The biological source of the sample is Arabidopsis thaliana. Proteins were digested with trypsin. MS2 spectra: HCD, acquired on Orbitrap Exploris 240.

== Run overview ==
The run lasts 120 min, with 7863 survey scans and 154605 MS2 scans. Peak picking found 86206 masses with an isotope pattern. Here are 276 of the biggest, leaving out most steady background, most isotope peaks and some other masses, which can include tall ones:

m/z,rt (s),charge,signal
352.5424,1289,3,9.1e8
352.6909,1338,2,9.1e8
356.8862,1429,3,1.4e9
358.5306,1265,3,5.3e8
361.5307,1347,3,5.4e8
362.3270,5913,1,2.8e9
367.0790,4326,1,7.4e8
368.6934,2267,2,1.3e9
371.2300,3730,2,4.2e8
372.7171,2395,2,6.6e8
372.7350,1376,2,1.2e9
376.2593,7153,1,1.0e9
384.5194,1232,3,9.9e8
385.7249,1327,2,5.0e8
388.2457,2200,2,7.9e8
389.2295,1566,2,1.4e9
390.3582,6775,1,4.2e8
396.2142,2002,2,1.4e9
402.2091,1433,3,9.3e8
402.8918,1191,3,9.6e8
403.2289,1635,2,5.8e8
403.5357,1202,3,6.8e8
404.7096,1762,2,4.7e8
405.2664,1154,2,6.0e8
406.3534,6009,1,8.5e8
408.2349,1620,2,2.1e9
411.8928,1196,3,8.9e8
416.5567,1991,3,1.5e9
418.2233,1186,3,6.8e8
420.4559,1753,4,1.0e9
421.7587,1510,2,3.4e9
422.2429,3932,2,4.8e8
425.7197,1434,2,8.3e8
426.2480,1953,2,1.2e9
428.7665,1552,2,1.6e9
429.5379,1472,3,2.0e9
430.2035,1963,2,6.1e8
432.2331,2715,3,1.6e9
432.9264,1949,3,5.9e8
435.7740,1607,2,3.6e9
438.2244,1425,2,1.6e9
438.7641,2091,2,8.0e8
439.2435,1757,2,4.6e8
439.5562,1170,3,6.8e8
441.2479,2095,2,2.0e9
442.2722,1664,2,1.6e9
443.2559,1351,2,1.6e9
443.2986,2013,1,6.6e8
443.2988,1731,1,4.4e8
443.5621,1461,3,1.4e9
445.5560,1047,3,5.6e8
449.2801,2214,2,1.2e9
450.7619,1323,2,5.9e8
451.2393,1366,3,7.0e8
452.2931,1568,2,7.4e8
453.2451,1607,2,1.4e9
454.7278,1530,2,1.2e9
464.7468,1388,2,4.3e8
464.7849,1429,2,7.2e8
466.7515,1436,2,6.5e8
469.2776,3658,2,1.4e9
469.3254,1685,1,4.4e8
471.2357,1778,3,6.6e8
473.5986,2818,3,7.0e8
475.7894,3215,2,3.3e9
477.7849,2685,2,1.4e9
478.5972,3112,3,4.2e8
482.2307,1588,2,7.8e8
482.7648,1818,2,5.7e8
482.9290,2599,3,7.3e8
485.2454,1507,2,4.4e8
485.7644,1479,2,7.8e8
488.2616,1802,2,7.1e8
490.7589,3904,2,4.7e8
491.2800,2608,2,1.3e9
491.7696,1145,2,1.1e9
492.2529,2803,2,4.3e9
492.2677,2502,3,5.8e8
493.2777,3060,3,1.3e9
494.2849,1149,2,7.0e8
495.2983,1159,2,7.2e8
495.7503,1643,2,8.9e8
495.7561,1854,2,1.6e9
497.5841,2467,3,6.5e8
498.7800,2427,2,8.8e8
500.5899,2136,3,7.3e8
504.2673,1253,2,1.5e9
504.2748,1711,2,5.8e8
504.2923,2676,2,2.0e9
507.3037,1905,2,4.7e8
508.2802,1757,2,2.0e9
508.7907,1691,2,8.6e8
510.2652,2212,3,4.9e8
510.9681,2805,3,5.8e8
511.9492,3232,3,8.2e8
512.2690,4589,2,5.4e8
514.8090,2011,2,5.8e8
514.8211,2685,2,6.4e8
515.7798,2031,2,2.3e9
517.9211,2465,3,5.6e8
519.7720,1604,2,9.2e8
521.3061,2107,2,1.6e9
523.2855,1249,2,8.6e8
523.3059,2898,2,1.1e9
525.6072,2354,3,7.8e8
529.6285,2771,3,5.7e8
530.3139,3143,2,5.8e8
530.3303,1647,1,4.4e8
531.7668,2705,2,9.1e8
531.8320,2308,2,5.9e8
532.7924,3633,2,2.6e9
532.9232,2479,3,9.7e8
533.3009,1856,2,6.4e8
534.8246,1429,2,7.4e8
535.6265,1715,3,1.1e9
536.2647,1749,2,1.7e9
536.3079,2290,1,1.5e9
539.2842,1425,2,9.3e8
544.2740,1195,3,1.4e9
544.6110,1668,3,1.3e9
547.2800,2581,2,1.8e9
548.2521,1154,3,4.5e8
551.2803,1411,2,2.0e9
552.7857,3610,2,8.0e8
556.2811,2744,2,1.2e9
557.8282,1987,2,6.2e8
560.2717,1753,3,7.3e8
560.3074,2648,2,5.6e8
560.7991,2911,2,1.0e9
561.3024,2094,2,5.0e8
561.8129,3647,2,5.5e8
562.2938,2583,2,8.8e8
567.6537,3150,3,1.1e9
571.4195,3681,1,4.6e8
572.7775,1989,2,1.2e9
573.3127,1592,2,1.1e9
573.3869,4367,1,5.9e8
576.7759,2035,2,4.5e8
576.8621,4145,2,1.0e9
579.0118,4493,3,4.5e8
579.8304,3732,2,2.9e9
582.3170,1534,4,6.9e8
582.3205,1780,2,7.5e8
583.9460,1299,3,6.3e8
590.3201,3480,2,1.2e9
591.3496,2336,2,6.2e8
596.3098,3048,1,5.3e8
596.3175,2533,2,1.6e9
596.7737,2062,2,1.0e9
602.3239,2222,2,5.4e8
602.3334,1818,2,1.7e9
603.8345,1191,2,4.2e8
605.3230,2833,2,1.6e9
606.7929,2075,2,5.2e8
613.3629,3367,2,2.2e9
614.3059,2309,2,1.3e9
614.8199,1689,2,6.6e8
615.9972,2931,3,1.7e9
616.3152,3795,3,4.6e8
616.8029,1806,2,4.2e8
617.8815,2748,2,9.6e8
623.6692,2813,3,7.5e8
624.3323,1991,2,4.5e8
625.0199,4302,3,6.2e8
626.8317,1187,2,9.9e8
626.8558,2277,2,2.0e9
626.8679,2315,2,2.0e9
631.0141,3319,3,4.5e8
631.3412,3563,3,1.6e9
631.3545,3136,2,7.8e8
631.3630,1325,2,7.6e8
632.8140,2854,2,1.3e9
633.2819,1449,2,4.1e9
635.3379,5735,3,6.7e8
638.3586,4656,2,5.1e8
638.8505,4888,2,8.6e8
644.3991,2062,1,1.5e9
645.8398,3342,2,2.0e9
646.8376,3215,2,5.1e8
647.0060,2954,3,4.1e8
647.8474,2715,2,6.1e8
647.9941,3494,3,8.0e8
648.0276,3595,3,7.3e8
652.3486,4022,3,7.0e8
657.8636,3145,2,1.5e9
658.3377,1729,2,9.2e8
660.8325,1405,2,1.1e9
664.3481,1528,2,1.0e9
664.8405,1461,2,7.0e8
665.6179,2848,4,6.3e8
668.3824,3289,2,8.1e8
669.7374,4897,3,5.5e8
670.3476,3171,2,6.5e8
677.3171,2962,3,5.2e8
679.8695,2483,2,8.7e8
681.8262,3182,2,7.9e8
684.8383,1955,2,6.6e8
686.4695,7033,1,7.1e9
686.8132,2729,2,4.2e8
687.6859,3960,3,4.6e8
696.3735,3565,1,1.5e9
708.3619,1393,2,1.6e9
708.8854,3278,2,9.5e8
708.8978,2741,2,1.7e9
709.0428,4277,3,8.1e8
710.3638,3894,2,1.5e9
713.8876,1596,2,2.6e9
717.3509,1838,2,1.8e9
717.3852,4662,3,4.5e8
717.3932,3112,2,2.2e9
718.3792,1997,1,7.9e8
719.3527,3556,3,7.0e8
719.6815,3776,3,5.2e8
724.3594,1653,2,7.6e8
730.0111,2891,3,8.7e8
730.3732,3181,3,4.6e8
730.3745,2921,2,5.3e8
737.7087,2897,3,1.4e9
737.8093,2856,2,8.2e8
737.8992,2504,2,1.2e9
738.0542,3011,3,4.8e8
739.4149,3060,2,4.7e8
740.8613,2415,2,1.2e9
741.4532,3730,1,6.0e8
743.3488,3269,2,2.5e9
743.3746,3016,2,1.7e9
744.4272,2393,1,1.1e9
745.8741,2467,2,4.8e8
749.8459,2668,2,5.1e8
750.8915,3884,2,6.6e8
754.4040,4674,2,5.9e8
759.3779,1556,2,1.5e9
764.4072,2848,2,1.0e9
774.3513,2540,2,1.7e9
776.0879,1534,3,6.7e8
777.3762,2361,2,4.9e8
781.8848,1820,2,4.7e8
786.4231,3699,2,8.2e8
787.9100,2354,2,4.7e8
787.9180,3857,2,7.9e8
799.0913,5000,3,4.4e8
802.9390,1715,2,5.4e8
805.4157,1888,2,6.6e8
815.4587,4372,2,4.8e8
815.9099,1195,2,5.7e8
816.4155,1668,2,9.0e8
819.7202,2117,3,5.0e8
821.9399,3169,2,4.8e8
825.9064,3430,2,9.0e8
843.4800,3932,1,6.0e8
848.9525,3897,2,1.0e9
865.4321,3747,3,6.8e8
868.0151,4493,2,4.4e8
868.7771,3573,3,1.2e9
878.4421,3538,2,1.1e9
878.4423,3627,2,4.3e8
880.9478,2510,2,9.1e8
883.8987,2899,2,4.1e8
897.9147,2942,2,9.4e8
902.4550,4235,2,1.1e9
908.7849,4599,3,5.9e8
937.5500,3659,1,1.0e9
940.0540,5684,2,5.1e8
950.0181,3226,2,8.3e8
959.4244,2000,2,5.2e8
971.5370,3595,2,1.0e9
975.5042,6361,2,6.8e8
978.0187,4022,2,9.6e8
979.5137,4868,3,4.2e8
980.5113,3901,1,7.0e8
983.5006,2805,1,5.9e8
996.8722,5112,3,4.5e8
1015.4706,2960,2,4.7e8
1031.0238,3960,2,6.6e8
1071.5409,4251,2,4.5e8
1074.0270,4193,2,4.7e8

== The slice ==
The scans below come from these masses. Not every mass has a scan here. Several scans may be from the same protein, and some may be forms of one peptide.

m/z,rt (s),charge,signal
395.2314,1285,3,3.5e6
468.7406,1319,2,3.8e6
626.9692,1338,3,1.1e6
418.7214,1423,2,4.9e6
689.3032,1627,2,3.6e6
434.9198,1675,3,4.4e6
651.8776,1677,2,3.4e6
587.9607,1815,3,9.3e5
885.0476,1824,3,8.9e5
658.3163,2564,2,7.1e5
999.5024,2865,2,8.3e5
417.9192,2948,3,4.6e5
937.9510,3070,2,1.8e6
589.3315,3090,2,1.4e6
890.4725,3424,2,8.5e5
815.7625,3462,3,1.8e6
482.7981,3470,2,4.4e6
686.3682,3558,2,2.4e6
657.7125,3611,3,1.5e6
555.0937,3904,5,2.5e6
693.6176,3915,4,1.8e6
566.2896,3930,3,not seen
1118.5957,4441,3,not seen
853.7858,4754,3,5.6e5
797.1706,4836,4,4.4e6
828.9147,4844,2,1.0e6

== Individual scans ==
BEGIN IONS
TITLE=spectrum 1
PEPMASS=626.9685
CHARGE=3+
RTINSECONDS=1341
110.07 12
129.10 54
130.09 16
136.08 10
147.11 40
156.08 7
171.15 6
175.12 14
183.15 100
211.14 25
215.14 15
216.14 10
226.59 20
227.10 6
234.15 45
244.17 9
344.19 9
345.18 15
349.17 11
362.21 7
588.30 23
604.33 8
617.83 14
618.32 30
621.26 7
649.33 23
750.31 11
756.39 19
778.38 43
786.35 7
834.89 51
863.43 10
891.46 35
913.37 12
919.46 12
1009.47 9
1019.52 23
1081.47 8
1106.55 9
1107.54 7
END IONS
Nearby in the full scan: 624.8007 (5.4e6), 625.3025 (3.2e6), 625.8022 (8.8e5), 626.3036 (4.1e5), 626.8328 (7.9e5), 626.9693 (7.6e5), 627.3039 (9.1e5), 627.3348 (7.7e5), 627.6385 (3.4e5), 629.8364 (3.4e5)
Fragment ions:
ion	m/z
y1	147.11
y3	349.17
y6	588.30
y8	756.39
y9	919.46
y14(2+)	786.35
y15(2+)	834.89
b2	211.14
y1-H2O	129.10
y1-NH3	130.09
a2	183.15
int. PE	227.10
int. PEQEH	621.26
int. PEQEHE	750.31
imm. H	110.07
imm. Y	136.08
Leading candidate: PLPEQEHEYPAPAASDK (90%)

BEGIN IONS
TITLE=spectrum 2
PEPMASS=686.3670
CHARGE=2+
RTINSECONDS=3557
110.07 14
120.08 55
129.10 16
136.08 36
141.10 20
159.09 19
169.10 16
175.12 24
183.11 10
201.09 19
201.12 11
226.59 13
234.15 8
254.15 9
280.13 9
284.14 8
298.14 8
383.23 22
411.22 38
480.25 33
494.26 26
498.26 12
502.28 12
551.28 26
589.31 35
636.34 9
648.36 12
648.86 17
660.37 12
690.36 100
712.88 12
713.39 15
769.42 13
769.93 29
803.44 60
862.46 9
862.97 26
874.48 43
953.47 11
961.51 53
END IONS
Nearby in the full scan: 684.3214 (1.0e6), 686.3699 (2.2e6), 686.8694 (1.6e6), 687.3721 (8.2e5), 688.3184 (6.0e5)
Fragment ions:
ion	m/z
y1	175.12
y4	502.28
y5	589.31
y6	690.36
y7	803.44
y8	874.48
y9	961.51
b3	298.14
b4	411.22
b5	498.26
b3-H2O	280.13
b5-H2O	480.25
b6-H2O	551.28
a4	383.23
int. LS-H2O	183.11
int. LS	201.12
Leading candidate: (pyro)-QSVLSAITSAQQR (99%)

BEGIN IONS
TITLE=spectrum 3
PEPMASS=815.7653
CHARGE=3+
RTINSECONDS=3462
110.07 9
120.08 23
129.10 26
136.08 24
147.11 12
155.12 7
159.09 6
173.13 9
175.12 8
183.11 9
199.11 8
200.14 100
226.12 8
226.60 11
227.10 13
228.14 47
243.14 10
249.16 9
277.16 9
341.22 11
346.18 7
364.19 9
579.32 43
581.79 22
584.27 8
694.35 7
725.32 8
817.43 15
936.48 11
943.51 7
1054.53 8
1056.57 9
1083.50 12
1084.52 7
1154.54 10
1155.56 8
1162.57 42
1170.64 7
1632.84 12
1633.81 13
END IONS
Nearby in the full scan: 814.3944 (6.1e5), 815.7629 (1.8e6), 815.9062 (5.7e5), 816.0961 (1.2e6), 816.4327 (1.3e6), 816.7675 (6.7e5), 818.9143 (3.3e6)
Fragment ions:
ion	m/z
y1	147.11
y5	579.32
y6	694.35
y8	936.48
y10	1162.57
y10(2+)	581.79
y14	1632.84
b2	228.14
b3	341.22
b10	1170.64
y1-H2O	129.10
a2	200.14
int. PE-CO	199.11
int. PE	227.10
int. IE	243.14
int. YI-CO	249.16
int. YI	277.16
imm. F	120.08
imm. Y	136.08
Leading candidate: NIIETNKPPYIPELEDPSFTK (90%)

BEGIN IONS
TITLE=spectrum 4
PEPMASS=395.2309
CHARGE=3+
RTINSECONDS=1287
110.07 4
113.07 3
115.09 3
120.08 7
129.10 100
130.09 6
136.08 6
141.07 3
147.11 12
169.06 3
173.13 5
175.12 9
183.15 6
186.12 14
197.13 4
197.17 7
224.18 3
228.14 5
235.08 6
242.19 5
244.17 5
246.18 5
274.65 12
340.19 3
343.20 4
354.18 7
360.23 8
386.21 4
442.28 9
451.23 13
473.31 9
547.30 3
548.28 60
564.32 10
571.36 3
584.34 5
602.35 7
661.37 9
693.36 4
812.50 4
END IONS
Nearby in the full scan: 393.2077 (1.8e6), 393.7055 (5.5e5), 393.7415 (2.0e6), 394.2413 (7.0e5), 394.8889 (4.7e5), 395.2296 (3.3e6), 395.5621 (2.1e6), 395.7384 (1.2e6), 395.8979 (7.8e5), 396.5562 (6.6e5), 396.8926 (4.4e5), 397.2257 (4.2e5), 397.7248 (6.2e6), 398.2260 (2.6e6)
Fragment ions:
ion	m/z
y1	147.11
y2	246.18
y3	360.23
y4	473.31
y5	602.35
y7	812.50
y1-H2O	129.10
y1-NH3	130.09
y3-NH3	343.20
y5-H2O	584.34
b2-H2O	169.06
b4-H2O	354.18
b5-H2O	451.23
b6-H2O	564.32
b7-H2O	693.36
int. PLE	340.19
Leading candidate: EGGKPLEINVK (99%)

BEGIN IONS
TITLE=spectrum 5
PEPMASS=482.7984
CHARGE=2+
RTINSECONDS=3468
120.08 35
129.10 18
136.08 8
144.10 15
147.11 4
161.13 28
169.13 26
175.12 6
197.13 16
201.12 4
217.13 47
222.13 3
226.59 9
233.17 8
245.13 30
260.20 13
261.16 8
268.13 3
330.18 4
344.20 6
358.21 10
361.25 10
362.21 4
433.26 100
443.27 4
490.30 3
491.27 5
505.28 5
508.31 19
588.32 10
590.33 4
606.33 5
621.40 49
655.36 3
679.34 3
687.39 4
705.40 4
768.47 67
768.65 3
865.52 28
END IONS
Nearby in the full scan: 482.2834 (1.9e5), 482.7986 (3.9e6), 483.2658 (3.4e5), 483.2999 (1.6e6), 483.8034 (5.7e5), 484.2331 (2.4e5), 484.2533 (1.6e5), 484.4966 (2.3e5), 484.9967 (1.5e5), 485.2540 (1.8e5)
Fragment ions:
ion	m/z
y1	147.11
y2	260.20
y7	865.52
y7(2+)	433.26
b3	362.21
b6	705.40
y1-H2O	129.10
b2-H2O	245.13
b3-H2O	344.20
b4-H2O	443.27
b5-H2O	590.33
b6-H2O	687.39
int. FPI	358.21
imm. F	120.08
imm. Y	136.08
Leading candidate: VYVVFPIK (50%); LTFPFVLK (10%)
Another sequence also explains some of the peaks.

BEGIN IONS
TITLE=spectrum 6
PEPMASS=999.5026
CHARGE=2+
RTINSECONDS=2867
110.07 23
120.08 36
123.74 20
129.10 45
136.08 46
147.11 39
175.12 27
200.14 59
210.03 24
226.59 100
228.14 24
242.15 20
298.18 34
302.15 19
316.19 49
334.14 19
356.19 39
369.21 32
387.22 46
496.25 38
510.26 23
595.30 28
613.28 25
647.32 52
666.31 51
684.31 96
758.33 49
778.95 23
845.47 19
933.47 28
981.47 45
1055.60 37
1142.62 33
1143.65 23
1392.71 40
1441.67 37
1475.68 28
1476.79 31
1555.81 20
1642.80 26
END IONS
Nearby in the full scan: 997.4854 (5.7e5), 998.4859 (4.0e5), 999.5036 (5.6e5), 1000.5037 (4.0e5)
Fragment ions:
ion	m/z
y1	147.11
y4	510.26
y5	647.32
y7	845.47
y9	1055.60
y10	1142.62
y12	1392.71
y14	1642.80
b2	228.14
b3	356.19
y1-H2O	129.10
y16-H2O(2+)	933.47
a2	200.14
int. SPI	298.18
imm. H	110.07
imm. F	120.08
imm. Y	136.08
Leading candidate: NLQSYSYSPIVVHFESK (99%)

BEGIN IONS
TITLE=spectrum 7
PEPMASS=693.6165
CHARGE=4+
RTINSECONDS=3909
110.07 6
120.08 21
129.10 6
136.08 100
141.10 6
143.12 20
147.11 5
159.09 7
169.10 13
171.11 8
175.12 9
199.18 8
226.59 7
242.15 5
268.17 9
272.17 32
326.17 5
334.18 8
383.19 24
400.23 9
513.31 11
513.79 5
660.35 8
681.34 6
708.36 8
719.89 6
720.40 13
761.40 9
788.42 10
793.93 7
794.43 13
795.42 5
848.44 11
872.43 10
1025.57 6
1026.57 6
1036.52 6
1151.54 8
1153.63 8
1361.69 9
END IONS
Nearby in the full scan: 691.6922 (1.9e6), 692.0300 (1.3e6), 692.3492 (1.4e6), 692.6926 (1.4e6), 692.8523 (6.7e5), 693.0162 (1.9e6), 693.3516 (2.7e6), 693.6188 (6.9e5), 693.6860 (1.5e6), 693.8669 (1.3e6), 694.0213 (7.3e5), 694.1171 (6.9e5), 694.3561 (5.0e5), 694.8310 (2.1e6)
Fragment ions:
ion	m/z
y1	175.12
y13(2+)	788.42
y6-NH3(2+)	383.19
y18-NH3(2+)	1036.52
imm. H	110.07
imm. F	120.08
imm. W	159.09
Leading candidate: WVFHIGQNTILDSDLHLLHVEER (60%)

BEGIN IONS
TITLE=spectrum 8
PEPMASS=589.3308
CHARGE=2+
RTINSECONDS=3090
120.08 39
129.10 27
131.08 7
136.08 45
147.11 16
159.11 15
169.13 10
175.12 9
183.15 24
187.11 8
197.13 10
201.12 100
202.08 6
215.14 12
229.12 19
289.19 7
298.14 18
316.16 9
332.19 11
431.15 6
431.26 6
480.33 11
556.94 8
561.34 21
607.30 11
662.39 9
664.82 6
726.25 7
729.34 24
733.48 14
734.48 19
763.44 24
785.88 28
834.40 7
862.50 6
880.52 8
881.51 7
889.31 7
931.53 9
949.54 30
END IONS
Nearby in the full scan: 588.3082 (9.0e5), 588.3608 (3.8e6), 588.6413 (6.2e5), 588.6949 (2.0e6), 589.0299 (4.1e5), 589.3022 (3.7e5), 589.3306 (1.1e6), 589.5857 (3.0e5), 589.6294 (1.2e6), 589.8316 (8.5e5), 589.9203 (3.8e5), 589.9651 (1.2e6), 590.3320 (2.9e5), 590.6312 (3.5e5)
Fragment ions:
ion	m/z
y1	147.11
y5	561.34
y6	662.39
y7	763.44
y8	862.50
y9	949.54
b2	229.12
y1-H2O	129.10
y9-H2O	931.53
b3-H2O	298.14
a2	201.12
int. SV-CO	159.11
int. SV	187.11
imm. F	120.08
Leading candidate: DISVTTPFAVK (99%)
Probably co-isolated: LRPIPVGVSADLLVGQK/3 at m/z 588.03, with y3 332.19, y4 431.26, b4 480.33, b7 733.48

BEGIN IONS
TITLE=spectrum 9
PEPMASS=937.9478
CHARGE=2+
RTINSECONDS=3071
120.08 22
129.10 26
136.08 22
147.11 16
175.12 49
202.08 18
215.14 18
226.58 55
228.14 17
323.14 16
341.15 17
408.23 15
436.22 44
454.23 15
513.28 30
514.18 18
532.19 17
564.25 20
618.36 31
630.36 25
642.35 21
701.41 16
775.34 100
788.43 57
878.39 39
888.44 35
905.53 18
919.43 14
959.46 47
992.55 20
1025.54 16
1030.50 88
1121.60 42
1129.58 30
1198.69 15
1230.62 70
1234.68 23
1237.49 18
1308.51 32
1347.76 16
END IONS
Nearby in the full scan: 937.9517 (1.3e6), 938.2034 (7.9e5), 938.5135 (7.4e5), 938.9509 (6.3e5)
Fragment ions:
ion	m/z
y1	175.12
y6	775.34
y7	888.44
y8	959.46
y9	1030.50
y10	1129.58
y11	1230.62
b5	532.19
b5-H2O	514.18
Leading candidate: ETDADITVAALPMDEQR (99%)

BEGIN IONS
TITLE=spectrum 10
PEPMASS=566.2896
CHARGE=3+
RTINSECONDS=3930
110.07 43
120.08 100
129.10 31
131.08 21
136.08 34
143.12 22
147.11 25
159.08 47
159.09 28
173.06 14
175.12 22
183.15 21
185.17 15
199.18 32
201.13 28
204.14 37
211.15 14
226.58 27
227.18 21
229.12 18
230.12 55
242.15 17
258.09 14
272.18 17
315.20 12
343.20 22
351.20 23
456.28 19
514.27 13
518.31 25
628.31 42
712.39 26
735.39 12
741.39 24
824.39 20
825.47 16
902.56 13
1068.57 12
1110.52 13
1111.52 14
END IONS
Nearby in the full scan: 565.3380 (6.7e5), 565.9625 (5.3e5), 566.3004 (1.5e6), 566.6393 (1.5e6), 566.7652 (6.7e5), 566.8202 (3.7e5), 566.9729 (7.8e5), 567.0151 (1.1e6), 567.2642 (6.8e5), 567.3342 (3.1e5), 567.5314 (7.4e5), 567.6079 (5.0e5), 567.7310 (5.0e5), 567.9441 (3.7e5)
Fragment ions:
ion	m/z
y1	175.12
imm. F	120.08
imm. Y	136.08
imm. W	159.09
Leading candidate: MPLLEWFANEYKR (60%)
Probably co-isolated: TGALLLDGNTLNYFGK/3 at m/z 566.30, with y1 147.11, b2 159.08, y2 204.14, b4 343.20, y3 351.20, b5 456.28, y4 514.27, y5 628.31, y6 741.39

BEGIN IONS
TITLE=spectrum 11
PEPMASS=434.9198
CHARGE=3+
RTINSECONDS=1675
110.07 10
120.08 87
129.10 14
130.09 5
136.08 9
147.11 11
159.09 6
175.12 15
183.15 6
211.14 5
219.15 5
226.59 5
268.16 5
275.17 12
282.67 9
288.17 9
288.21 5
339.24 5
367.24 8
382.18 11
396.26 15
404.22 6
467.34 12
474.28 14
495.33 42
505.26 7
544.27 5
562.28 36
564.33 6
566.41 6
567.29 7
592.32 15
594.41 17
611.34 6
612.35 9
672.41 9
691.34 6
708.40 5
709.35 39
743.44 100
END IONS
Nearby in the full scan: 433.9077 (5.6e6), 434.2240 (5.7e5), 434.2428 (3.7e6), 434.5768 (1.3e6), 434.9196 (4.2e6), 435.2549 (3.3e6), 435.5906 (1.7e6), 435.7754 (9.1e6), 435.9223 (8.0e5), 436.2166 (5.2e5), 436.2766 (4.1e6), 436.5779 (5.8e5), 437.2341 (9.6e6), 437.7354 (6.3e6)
Fragment ions:
ion	m/z
y1	147.11
y3	275.17
y4	404.22
y5	505.26
y6	562.28
y7	709.35
b4	396.26
b5	495.33
y1-H2O	129.10
y1-NH3	130.09
y6-H2O	544.27
y7-H2O	691.34
a5	467.34
int. PL-CO	183.15
int. PL	211.14
int. GPL	268.16
int. GPLV	367.24
imm. F	120.08
Leading candidate: KGPLVVFGTEGAK (99%)

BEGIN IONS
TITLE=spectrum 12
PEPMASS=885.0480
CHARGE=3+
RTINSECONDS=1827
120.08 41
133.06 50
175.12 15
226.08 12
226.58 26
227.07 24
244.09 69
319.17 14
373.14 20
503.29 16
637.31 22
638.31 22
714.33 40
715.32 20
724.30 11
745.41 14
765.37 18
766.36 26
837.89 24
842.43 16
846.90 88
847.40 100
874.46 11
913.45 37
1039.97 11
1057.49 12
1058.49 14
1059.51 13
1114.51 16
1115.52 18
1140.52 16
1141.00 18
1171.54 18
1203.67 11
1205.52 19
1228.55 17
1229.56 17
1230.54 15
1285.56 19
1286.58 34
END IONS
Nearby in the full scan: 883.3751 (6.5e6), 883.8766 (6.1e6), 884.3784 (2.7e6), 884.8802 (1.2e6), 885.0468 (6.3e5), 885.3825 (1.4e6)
Fragment ions:
ion	m/z
y4	503.29
y6	745.41
y7	874.46
y18(2+)	1039.97
y20(2+)	1141.00
y21(2+)	1205.52
b2	244.09
b3	373.14
b2-H2O	226.08
b2-NH3	227.07
imm. F	120.08
Leading candidate: DQESDTSN(deam)FHDSETNAELEVQEK (45%); DQESDTSNFHDSETN(deam)AELEVQEK (35%)
These differ only in where the modification sits.

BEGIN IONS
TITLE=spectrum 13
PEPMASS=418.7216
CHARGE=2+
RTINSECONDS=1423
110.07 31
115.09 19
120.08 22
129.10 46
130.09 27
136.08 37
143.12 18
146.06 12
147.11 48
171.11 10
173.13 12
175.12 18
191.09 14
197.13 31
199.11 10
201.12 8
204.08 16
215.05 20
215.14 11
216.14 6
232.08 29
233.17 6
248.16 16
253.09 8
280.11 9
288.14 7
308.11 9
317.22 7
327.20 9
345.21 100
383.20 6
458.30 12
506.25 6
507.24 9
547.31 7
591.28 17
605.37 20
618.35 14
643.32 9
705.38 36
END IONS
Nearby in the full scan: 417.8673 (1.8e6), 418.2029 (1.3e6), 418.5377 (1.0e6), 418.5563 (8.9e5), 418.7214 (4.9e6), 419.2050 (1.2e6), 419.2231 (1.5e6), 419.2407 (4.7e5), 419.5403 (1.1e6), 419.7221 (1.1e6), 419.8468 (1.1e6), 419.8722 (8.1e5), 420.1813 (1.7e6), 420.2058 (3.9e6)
Fragment ions:
ion	m/z
y1	147.11
y2	248.16
y3	345.21
y4	458.30
y5	605.37
y6(2+)	383.20
b2	232.08
y1-H2O	129.10
y1-NH3	130.09
y3-H2O	327.20
a2	204.08
int. PT-CO	171.11
int. PT	199.11
int. C(cam)F-CO	280.11
int. C(cam)F	308.11
imm. F	120.08
Leading candidate: AC(cam)FIPTK (99%)

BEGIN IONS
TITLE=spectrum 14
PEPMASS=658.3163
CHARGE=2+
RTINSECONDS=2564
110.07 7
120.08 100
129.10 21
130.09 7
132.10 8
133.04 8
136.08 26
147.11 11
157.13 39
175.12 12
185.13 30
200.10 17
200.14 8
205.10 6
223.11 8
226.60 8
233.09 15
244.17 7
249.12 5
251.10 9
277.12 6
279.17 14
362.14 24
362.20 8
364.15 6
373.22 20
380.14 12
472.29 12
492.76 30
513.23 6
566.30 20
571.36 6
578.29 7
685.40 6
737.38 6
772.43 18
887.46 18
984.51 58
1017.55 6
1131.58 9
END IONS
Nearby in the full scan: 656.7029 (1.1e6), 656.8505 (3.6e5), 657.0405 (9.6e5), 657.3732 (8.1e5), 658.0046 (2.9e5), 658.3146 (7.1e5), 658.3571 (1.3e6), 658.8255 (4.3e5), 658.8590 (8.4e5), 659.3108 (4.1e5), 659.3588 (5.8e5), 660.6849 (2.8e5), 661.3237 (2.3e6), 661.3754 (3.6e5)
Fragment ions:
ion	m/z
y1	147.11
y3	362.20
y6	737.38
b2	205.10
y1-H2O	129.10
y1-NH3	130.09
imm. F	120.08
imm. C(cam)	133.04
Leading candidate: FGC(cam)TLEFVTNK (90%)
Probably co-isolated: AIFPDSNVVPTR/2 at m/z 658.36, with y1 175.12, b2 185.13, y3 373.22, y4 472.29, y5 571.36, y6 685.40, y7 772.43, y8 887.46, y9 984.51, y10 1131.58

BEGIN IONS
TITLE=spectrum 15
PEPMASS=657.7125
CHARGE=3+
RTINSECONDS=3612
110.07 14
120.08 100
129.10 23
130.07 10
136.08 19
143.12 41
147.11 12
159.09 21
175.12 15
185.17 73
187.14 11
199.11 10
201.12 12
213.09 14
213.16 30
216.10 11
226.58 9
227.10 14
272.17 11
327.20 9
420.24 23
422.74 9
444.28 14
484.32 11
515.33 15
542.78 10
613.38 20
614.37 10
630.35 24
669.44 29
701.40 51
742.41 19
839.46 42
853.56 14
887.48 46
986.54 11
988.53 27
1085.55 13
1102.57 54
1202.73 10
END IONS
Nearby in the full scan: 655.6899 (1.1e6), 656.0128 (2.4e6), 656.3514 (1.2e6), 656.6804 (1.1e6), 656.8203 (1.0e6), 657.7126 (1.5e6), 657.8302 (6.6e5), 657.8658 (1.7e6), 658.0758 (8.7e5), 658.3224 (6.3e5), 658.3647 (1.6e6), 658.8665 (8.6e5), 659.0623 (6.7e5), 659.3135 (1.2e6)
Fragment ions:
ion	m/z
y1	147.11
y4	444.28
y6	669.44
y8	853.56
y11	1202.73
y1-H2O	129.10
a2	143.12
imm. Y	136.08
Leading candidate: GLPDSISVYSVALPKPLSK (90%)
Probably co-isolated: VINTWADIINR/2 at m/z 657.86, with y1 175.12, b2 213.16, y4 515.33, y6 701.40, y7 887.48, y8 988.53

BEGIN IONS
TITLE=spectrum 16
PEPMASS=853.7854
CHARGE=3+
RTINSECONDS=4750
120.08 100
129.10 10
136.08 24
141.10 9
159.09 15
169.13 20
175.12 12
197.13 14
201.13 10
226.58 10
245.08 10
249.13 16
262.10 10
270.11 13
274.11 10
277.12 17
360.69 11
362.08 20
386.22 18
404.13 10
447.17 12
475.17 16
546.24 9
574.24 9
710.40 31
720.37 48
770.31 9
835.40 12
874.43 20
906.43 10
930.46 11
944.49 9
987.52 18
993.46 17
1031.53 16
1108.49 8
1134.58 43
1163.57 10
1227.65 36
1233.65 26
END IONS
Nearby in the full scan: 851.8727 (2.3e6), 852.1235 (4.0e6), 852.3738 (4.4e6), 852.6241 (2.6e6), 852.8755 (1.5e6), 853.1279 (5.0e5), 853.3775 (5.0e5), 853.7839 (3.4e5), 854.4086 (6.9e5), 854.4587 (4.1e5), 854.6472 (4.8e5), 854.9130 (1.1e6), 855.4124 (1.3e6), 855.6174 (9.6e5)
Fragment ions:
ion	m/z
y1	175.12
y4	386.22
y7	710.40
y9	944.49
y10	1031.53
y12	1227.65
b2	201.13
imm. F	120.08
Leading candidate: SLQETLNSAFAGIPVSSFPQVPGGR (90%)

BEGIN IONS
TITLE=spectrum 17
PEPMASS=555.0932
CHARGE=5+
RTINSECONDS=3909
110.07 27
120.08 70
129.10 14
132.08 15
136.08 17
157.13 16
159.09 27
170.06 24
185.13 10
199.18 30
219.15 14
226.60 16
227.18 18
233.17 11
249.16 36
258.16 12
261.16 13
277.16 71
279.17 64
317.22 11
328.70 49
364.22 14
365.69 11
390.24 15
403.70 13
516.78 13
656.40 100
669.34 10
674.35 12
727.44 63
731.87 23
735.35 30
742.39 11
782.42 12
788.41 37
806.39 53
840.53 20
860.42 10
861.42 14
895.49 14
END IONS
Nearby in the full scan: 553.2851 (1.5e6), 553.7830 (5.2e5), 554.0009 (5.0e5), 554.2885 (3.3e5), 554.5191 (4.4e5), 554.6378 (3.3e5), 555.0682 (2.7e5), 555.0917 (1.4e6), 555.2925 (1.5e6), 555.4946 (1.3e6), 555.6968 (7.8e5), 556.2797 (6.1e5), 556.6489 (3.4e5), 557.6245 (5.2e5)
Fragment ions:
ion	m/z
y5	669.34
y6	782.42
y7	895.49
y8(2+)	516.78
y11(2+)	674.35
y12(2+)	731.87
y13(2+)	788.41
a2	258.16
imm. H	110.07
imm. F	120.08
imm. W	159.09
Leading candidate: WVFHIGQNTILDSDLHLLHVEER (90%)

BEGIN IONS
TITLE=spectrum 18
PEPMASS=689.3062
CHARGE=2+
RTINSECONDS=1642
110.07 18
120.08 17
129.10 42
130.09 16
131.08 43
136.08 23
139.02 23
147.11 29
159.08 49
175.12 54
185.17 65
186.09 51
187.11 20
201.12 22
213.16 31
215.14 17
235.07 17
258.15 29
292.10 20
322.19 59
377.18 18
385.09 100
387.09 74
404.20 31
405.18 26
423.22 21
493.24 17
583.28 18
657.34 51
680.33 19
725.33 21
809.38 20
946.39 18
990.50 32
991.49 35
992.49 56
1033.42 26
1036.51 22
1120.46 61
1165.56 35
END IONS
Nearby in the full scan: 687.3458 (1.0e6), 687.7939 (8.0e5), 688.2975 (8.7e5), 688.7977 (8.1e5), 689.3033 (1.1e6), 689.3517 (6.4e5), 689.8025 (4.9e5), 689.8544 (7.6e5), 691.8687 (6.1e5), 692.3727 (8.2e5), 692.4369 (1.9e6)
Fragment ions:
ion	m/z
y1	147.11
y3	423.22
y7	946.39
y8	1033.42
y9	1120.46
b2	159.08
b3	258.15
y1-H2O	129.10
y1-NH3	130.09
a2	131.08
imm. F	120.08
imm. Y	136.08
Leading candidate: SAVSSC(cam)EAYFEK (99%)

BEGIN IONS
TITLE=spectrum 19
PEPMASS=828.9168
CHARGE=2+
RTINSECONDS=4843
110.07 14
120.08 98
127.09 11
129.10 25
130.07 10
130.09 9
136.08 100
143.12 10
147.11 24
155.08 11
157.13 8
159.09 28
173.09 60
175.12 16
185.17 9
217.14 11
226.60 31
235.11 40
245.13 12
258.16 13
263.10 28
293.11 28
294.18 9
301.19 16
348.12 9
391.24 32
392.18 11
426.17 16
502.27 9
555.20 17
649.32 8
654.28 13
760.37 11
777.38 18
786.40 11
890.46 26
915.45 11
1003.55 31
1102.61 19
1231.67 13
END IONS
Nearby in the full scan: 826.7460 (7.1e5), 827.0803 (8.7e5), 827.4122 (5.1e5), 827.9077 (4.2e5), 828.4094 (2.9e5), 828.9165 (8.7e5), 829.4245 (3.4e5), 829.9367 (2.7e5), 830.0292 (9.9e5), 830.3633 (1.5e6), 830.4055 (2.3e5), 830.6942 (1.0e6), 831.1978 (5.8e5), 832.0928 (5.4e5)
Fragment ions:
ion	m/z
y1	147.11
y2	294.18
y3	391.24
y5	649.32
y6	777.38
y7	890.46
y8	1003.55
y8(2+)	502.27
y9	1102.61
y10	1231.67
b2	263.10
b3	426.17
b4	555.20
b5	654.28
y1-H2O	129.10
y1-NH3	130.09
y6-NH3	760.37
a2	235.11
int. PF-CO	217.14
int. PF	245.13
int. YE	293.11
int. YEV	392.18
imm. F	120.08
imm. Y	136.08
Leading candidate: DFYEVILQEEPFK (99%)

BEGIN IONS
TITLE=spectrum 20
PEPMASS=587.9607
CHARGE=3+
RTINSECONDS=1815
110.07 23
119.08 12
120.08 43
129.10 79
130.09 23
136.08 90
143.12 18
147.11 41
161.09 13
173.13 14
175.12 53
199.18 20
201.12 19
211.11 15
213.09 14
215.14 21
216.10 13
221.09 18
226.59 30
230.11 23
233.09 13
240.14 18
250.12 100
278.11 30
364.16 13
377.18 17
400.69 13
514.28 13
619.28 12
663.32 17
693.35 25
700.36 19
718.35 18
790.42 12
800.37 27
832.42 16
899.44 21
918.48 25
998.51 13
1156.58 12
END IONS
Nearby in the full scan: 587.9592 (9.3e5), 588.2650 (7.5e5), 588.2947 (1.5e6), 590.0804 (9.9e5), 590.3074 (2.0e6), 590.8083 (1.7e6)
Fragment ions:
ion	m/z
y1	147.11
y3	364.16
y6	663.32
y7	800.37
y7(2+)	400.69
y8	899.44
y9	998.51
y13(2+)	693.35
b2	278.11
b3	377.18
b11	1156.58
y1-H2O	129.10
y1-NH3	130.09
a2	250.12
int. VT-CO	173.13
int. VT	201.12
int. QS	216.10
int. TQ	230.11
imm. H	110.07
imm. Y	136.08
Leading candidate: NYVTQSAVVHGLEGC(cam)K (99%)

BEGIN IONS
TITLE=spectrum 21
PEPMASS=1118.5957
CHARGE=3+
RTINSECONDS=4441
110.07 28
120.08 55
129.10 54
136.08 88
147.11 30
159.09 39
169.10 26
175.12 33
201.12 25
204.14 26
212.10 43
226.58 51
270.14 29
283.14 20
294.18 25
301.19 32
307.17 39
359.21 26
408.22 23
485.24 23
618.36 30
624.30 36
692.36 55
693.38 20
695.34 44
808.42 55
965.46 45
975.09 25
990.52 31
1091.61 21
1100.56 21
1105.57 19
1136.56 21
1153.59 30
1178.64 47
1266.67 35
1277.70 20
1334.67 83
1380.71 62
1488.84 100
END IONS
Fragment ions:
ion	m/z
y1	147.11
y2	294.18
y6	624.30
y7	695.34
y8	808.42
y11	1091.61
y12	1178.64
y13	1277.70
b3	301.19
b9	990.52
b10	1153.59
b11	1266.67
b12	1380.71
y1-H2O	129.10
b10-NH3	1136.56
int. PA	169.10
int. NP	212.10
int. PAT	270.14
int. NPA	283.14
int. PATSQ	485.24
imm. F	120.08
imm. Y	136.08
Leading candidate: KTAELATQFYINPATSQPNVSGLILAGSADFK picked at isotope +1 (85%)

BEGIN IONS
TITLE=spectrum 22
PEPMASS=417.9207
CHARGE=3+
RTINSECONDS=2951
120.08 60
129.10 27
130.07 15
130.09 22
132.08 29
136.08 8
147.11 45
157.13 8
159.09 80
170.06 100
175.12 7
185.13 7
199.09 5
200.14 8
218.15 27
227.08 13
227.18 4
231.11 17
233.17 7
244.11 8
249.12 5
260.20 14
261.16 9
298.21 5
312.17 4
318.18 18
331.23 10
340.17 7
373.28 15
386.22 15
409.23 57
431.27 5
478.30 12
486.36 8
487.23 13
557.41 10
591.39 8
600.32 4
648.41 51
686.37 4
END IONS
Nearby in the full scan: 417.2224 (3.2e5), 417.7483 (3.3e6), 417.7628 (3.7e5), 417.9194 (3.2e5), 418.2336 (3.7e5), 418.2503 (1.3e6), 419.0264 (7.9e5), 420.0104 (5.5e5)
Fragment ions: no assignments
Leading candidate: no peptide assigned

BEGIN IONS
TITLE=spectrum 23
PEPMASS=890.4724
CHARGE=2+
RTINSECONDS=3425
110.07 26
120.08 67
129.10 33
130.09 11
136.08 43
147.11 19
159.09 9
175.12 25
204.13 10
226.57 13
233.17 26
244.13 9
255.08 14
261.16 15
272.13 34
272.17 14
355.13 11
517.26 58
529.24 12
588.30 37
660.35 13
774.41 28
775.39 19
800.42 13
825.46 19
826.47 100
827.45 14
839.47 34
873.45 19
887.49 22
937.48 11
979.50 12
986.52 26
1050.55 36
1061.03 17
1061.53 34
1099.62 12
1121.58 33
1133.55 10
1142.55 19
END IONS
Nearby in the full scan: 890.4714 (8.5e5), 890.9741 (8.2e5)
Fragment ions:
ion	m/z
y1	147.11
y2	204.13
y5	517.26
y6	588.30
y8	774.41
y9	887.49
y10	1050.55
y11	1121.58
b2	261.16
y1-H2O	129.10
y1-NH3	130.09
b5-NH3	529.24
a2	233.17
imm. F	120.08
imm. Y	136.08
Leading candidate: FLGNNLAYLSVAPSEGK (99%)

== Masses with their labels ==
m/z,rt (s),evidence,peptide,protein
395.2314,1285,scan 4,EGGKPLEINVK,PTC52
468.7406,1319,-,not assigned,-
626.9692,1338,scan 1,PLPEQEHEYPAPAASDK,PTC52
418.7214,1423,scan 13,AC(cam)FIPTK,PTC52
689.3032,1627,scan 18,SAVSSC(cam)EAYFEK,CBSCBS2
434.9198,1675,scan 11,KGPLVVFGTEGAK,RPL4D
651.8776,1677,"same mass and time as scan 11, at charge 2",KGPLVVFGTEGAK,RPL4D
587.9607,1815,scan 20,NYVTQSAVVHGLEGC(cam)K,CBSCBS2
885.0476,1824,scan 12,DQESDTSN(deam)FHDSETNAELEVQEK (only a guess),"ERF1-2, if the peptide is right"
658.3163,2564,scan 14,FGC(cam)TLEFVTNK,ERF1-2 (or a close relative)
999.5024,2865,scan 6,NLQSYSYSPIVVHFESK,OST1A
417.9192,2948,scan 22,not assigned,-
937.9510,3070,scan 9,ETDADITVAALPMDEQR,APS1
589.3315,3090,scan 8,DISVTTPFAVK,OST1A
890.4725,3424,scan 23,FLGNNLAYLSVAPSEGK,OST1A
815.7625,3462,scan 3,NIIETNKPPYIPELEDPSFTK,PTC52
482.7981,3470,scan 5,VYVVFPIK (uncertain),"hypothetical protein (A0A7G2FEX7), if the peptide is right"
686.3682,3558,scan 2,(pyro)-QSVLSAITSAQQR,ERF1-2 (or a close relative)
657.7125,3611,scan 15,GLPDSISVYSVALPKPLSK,OST1A
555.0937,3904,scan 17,WVFHIGQNTILDSDLHLLHVEER,PTC52
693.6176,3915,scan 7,WVFHIGQNTILDSDLHLLHVEER (uncertain),"PTC52, if the peptide is right"
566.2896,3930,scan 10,MPLLEWFANEYKR (uncertain),"ERF1-2 (or a close relative), if the peptide is right"
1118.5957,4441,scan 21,KTAELATQFYINPATSQPNVSGLILAGSADFK picked at isotope +1,ERF1-2 (or a close relative)
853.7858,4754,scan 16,SLQETLNSAFAGIPVSSFPQVPGGR,CBSCBS2
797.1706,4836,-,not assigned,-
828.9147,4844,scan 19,DFYEVILQEEPFK,CBSCBS2

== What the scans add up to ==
- Scans 1, 3, 4, 13 and 17: 5 peptides of Protochlorophyllide-dependent translocon component 52, chloroplastic (PTC52, Q8W496). These scans cover residues 205-225, 292-302, 332-348, 391-413 and 426-432 of its 559 residues. Scan 7 may belong here too.
- Scans 2, 14 and 21: 3 peptides of Eukaryotic peptide chain release factor subunit 1-2 (ERF1-2, Q9LPV8). These scans cover residues 66-78, 201-232 and 384-394 of its 434 residues. Each could also come from a close relative. Scans 10 and 12 may belong here too.
- Scans 6, 8, 15 and 23: 4 peptides of Dolichyl-diphosphooligosaccharide--protein glycosyltransferase subunit 1A (OST1A, Q9SFX3). These scans cover residues 69-85, 104-122, 204-220 and 379-389 of its 614 residues.
- Scans 16, 18, 19 and 20: 4 peptides of SNF1-related protein kinase regulatory subunit gamma-1-like (CBSCBS2, Q9CAR3). These scans cover residues 14-25, 35-59, 192-204 and 256-271 of its 447 residues.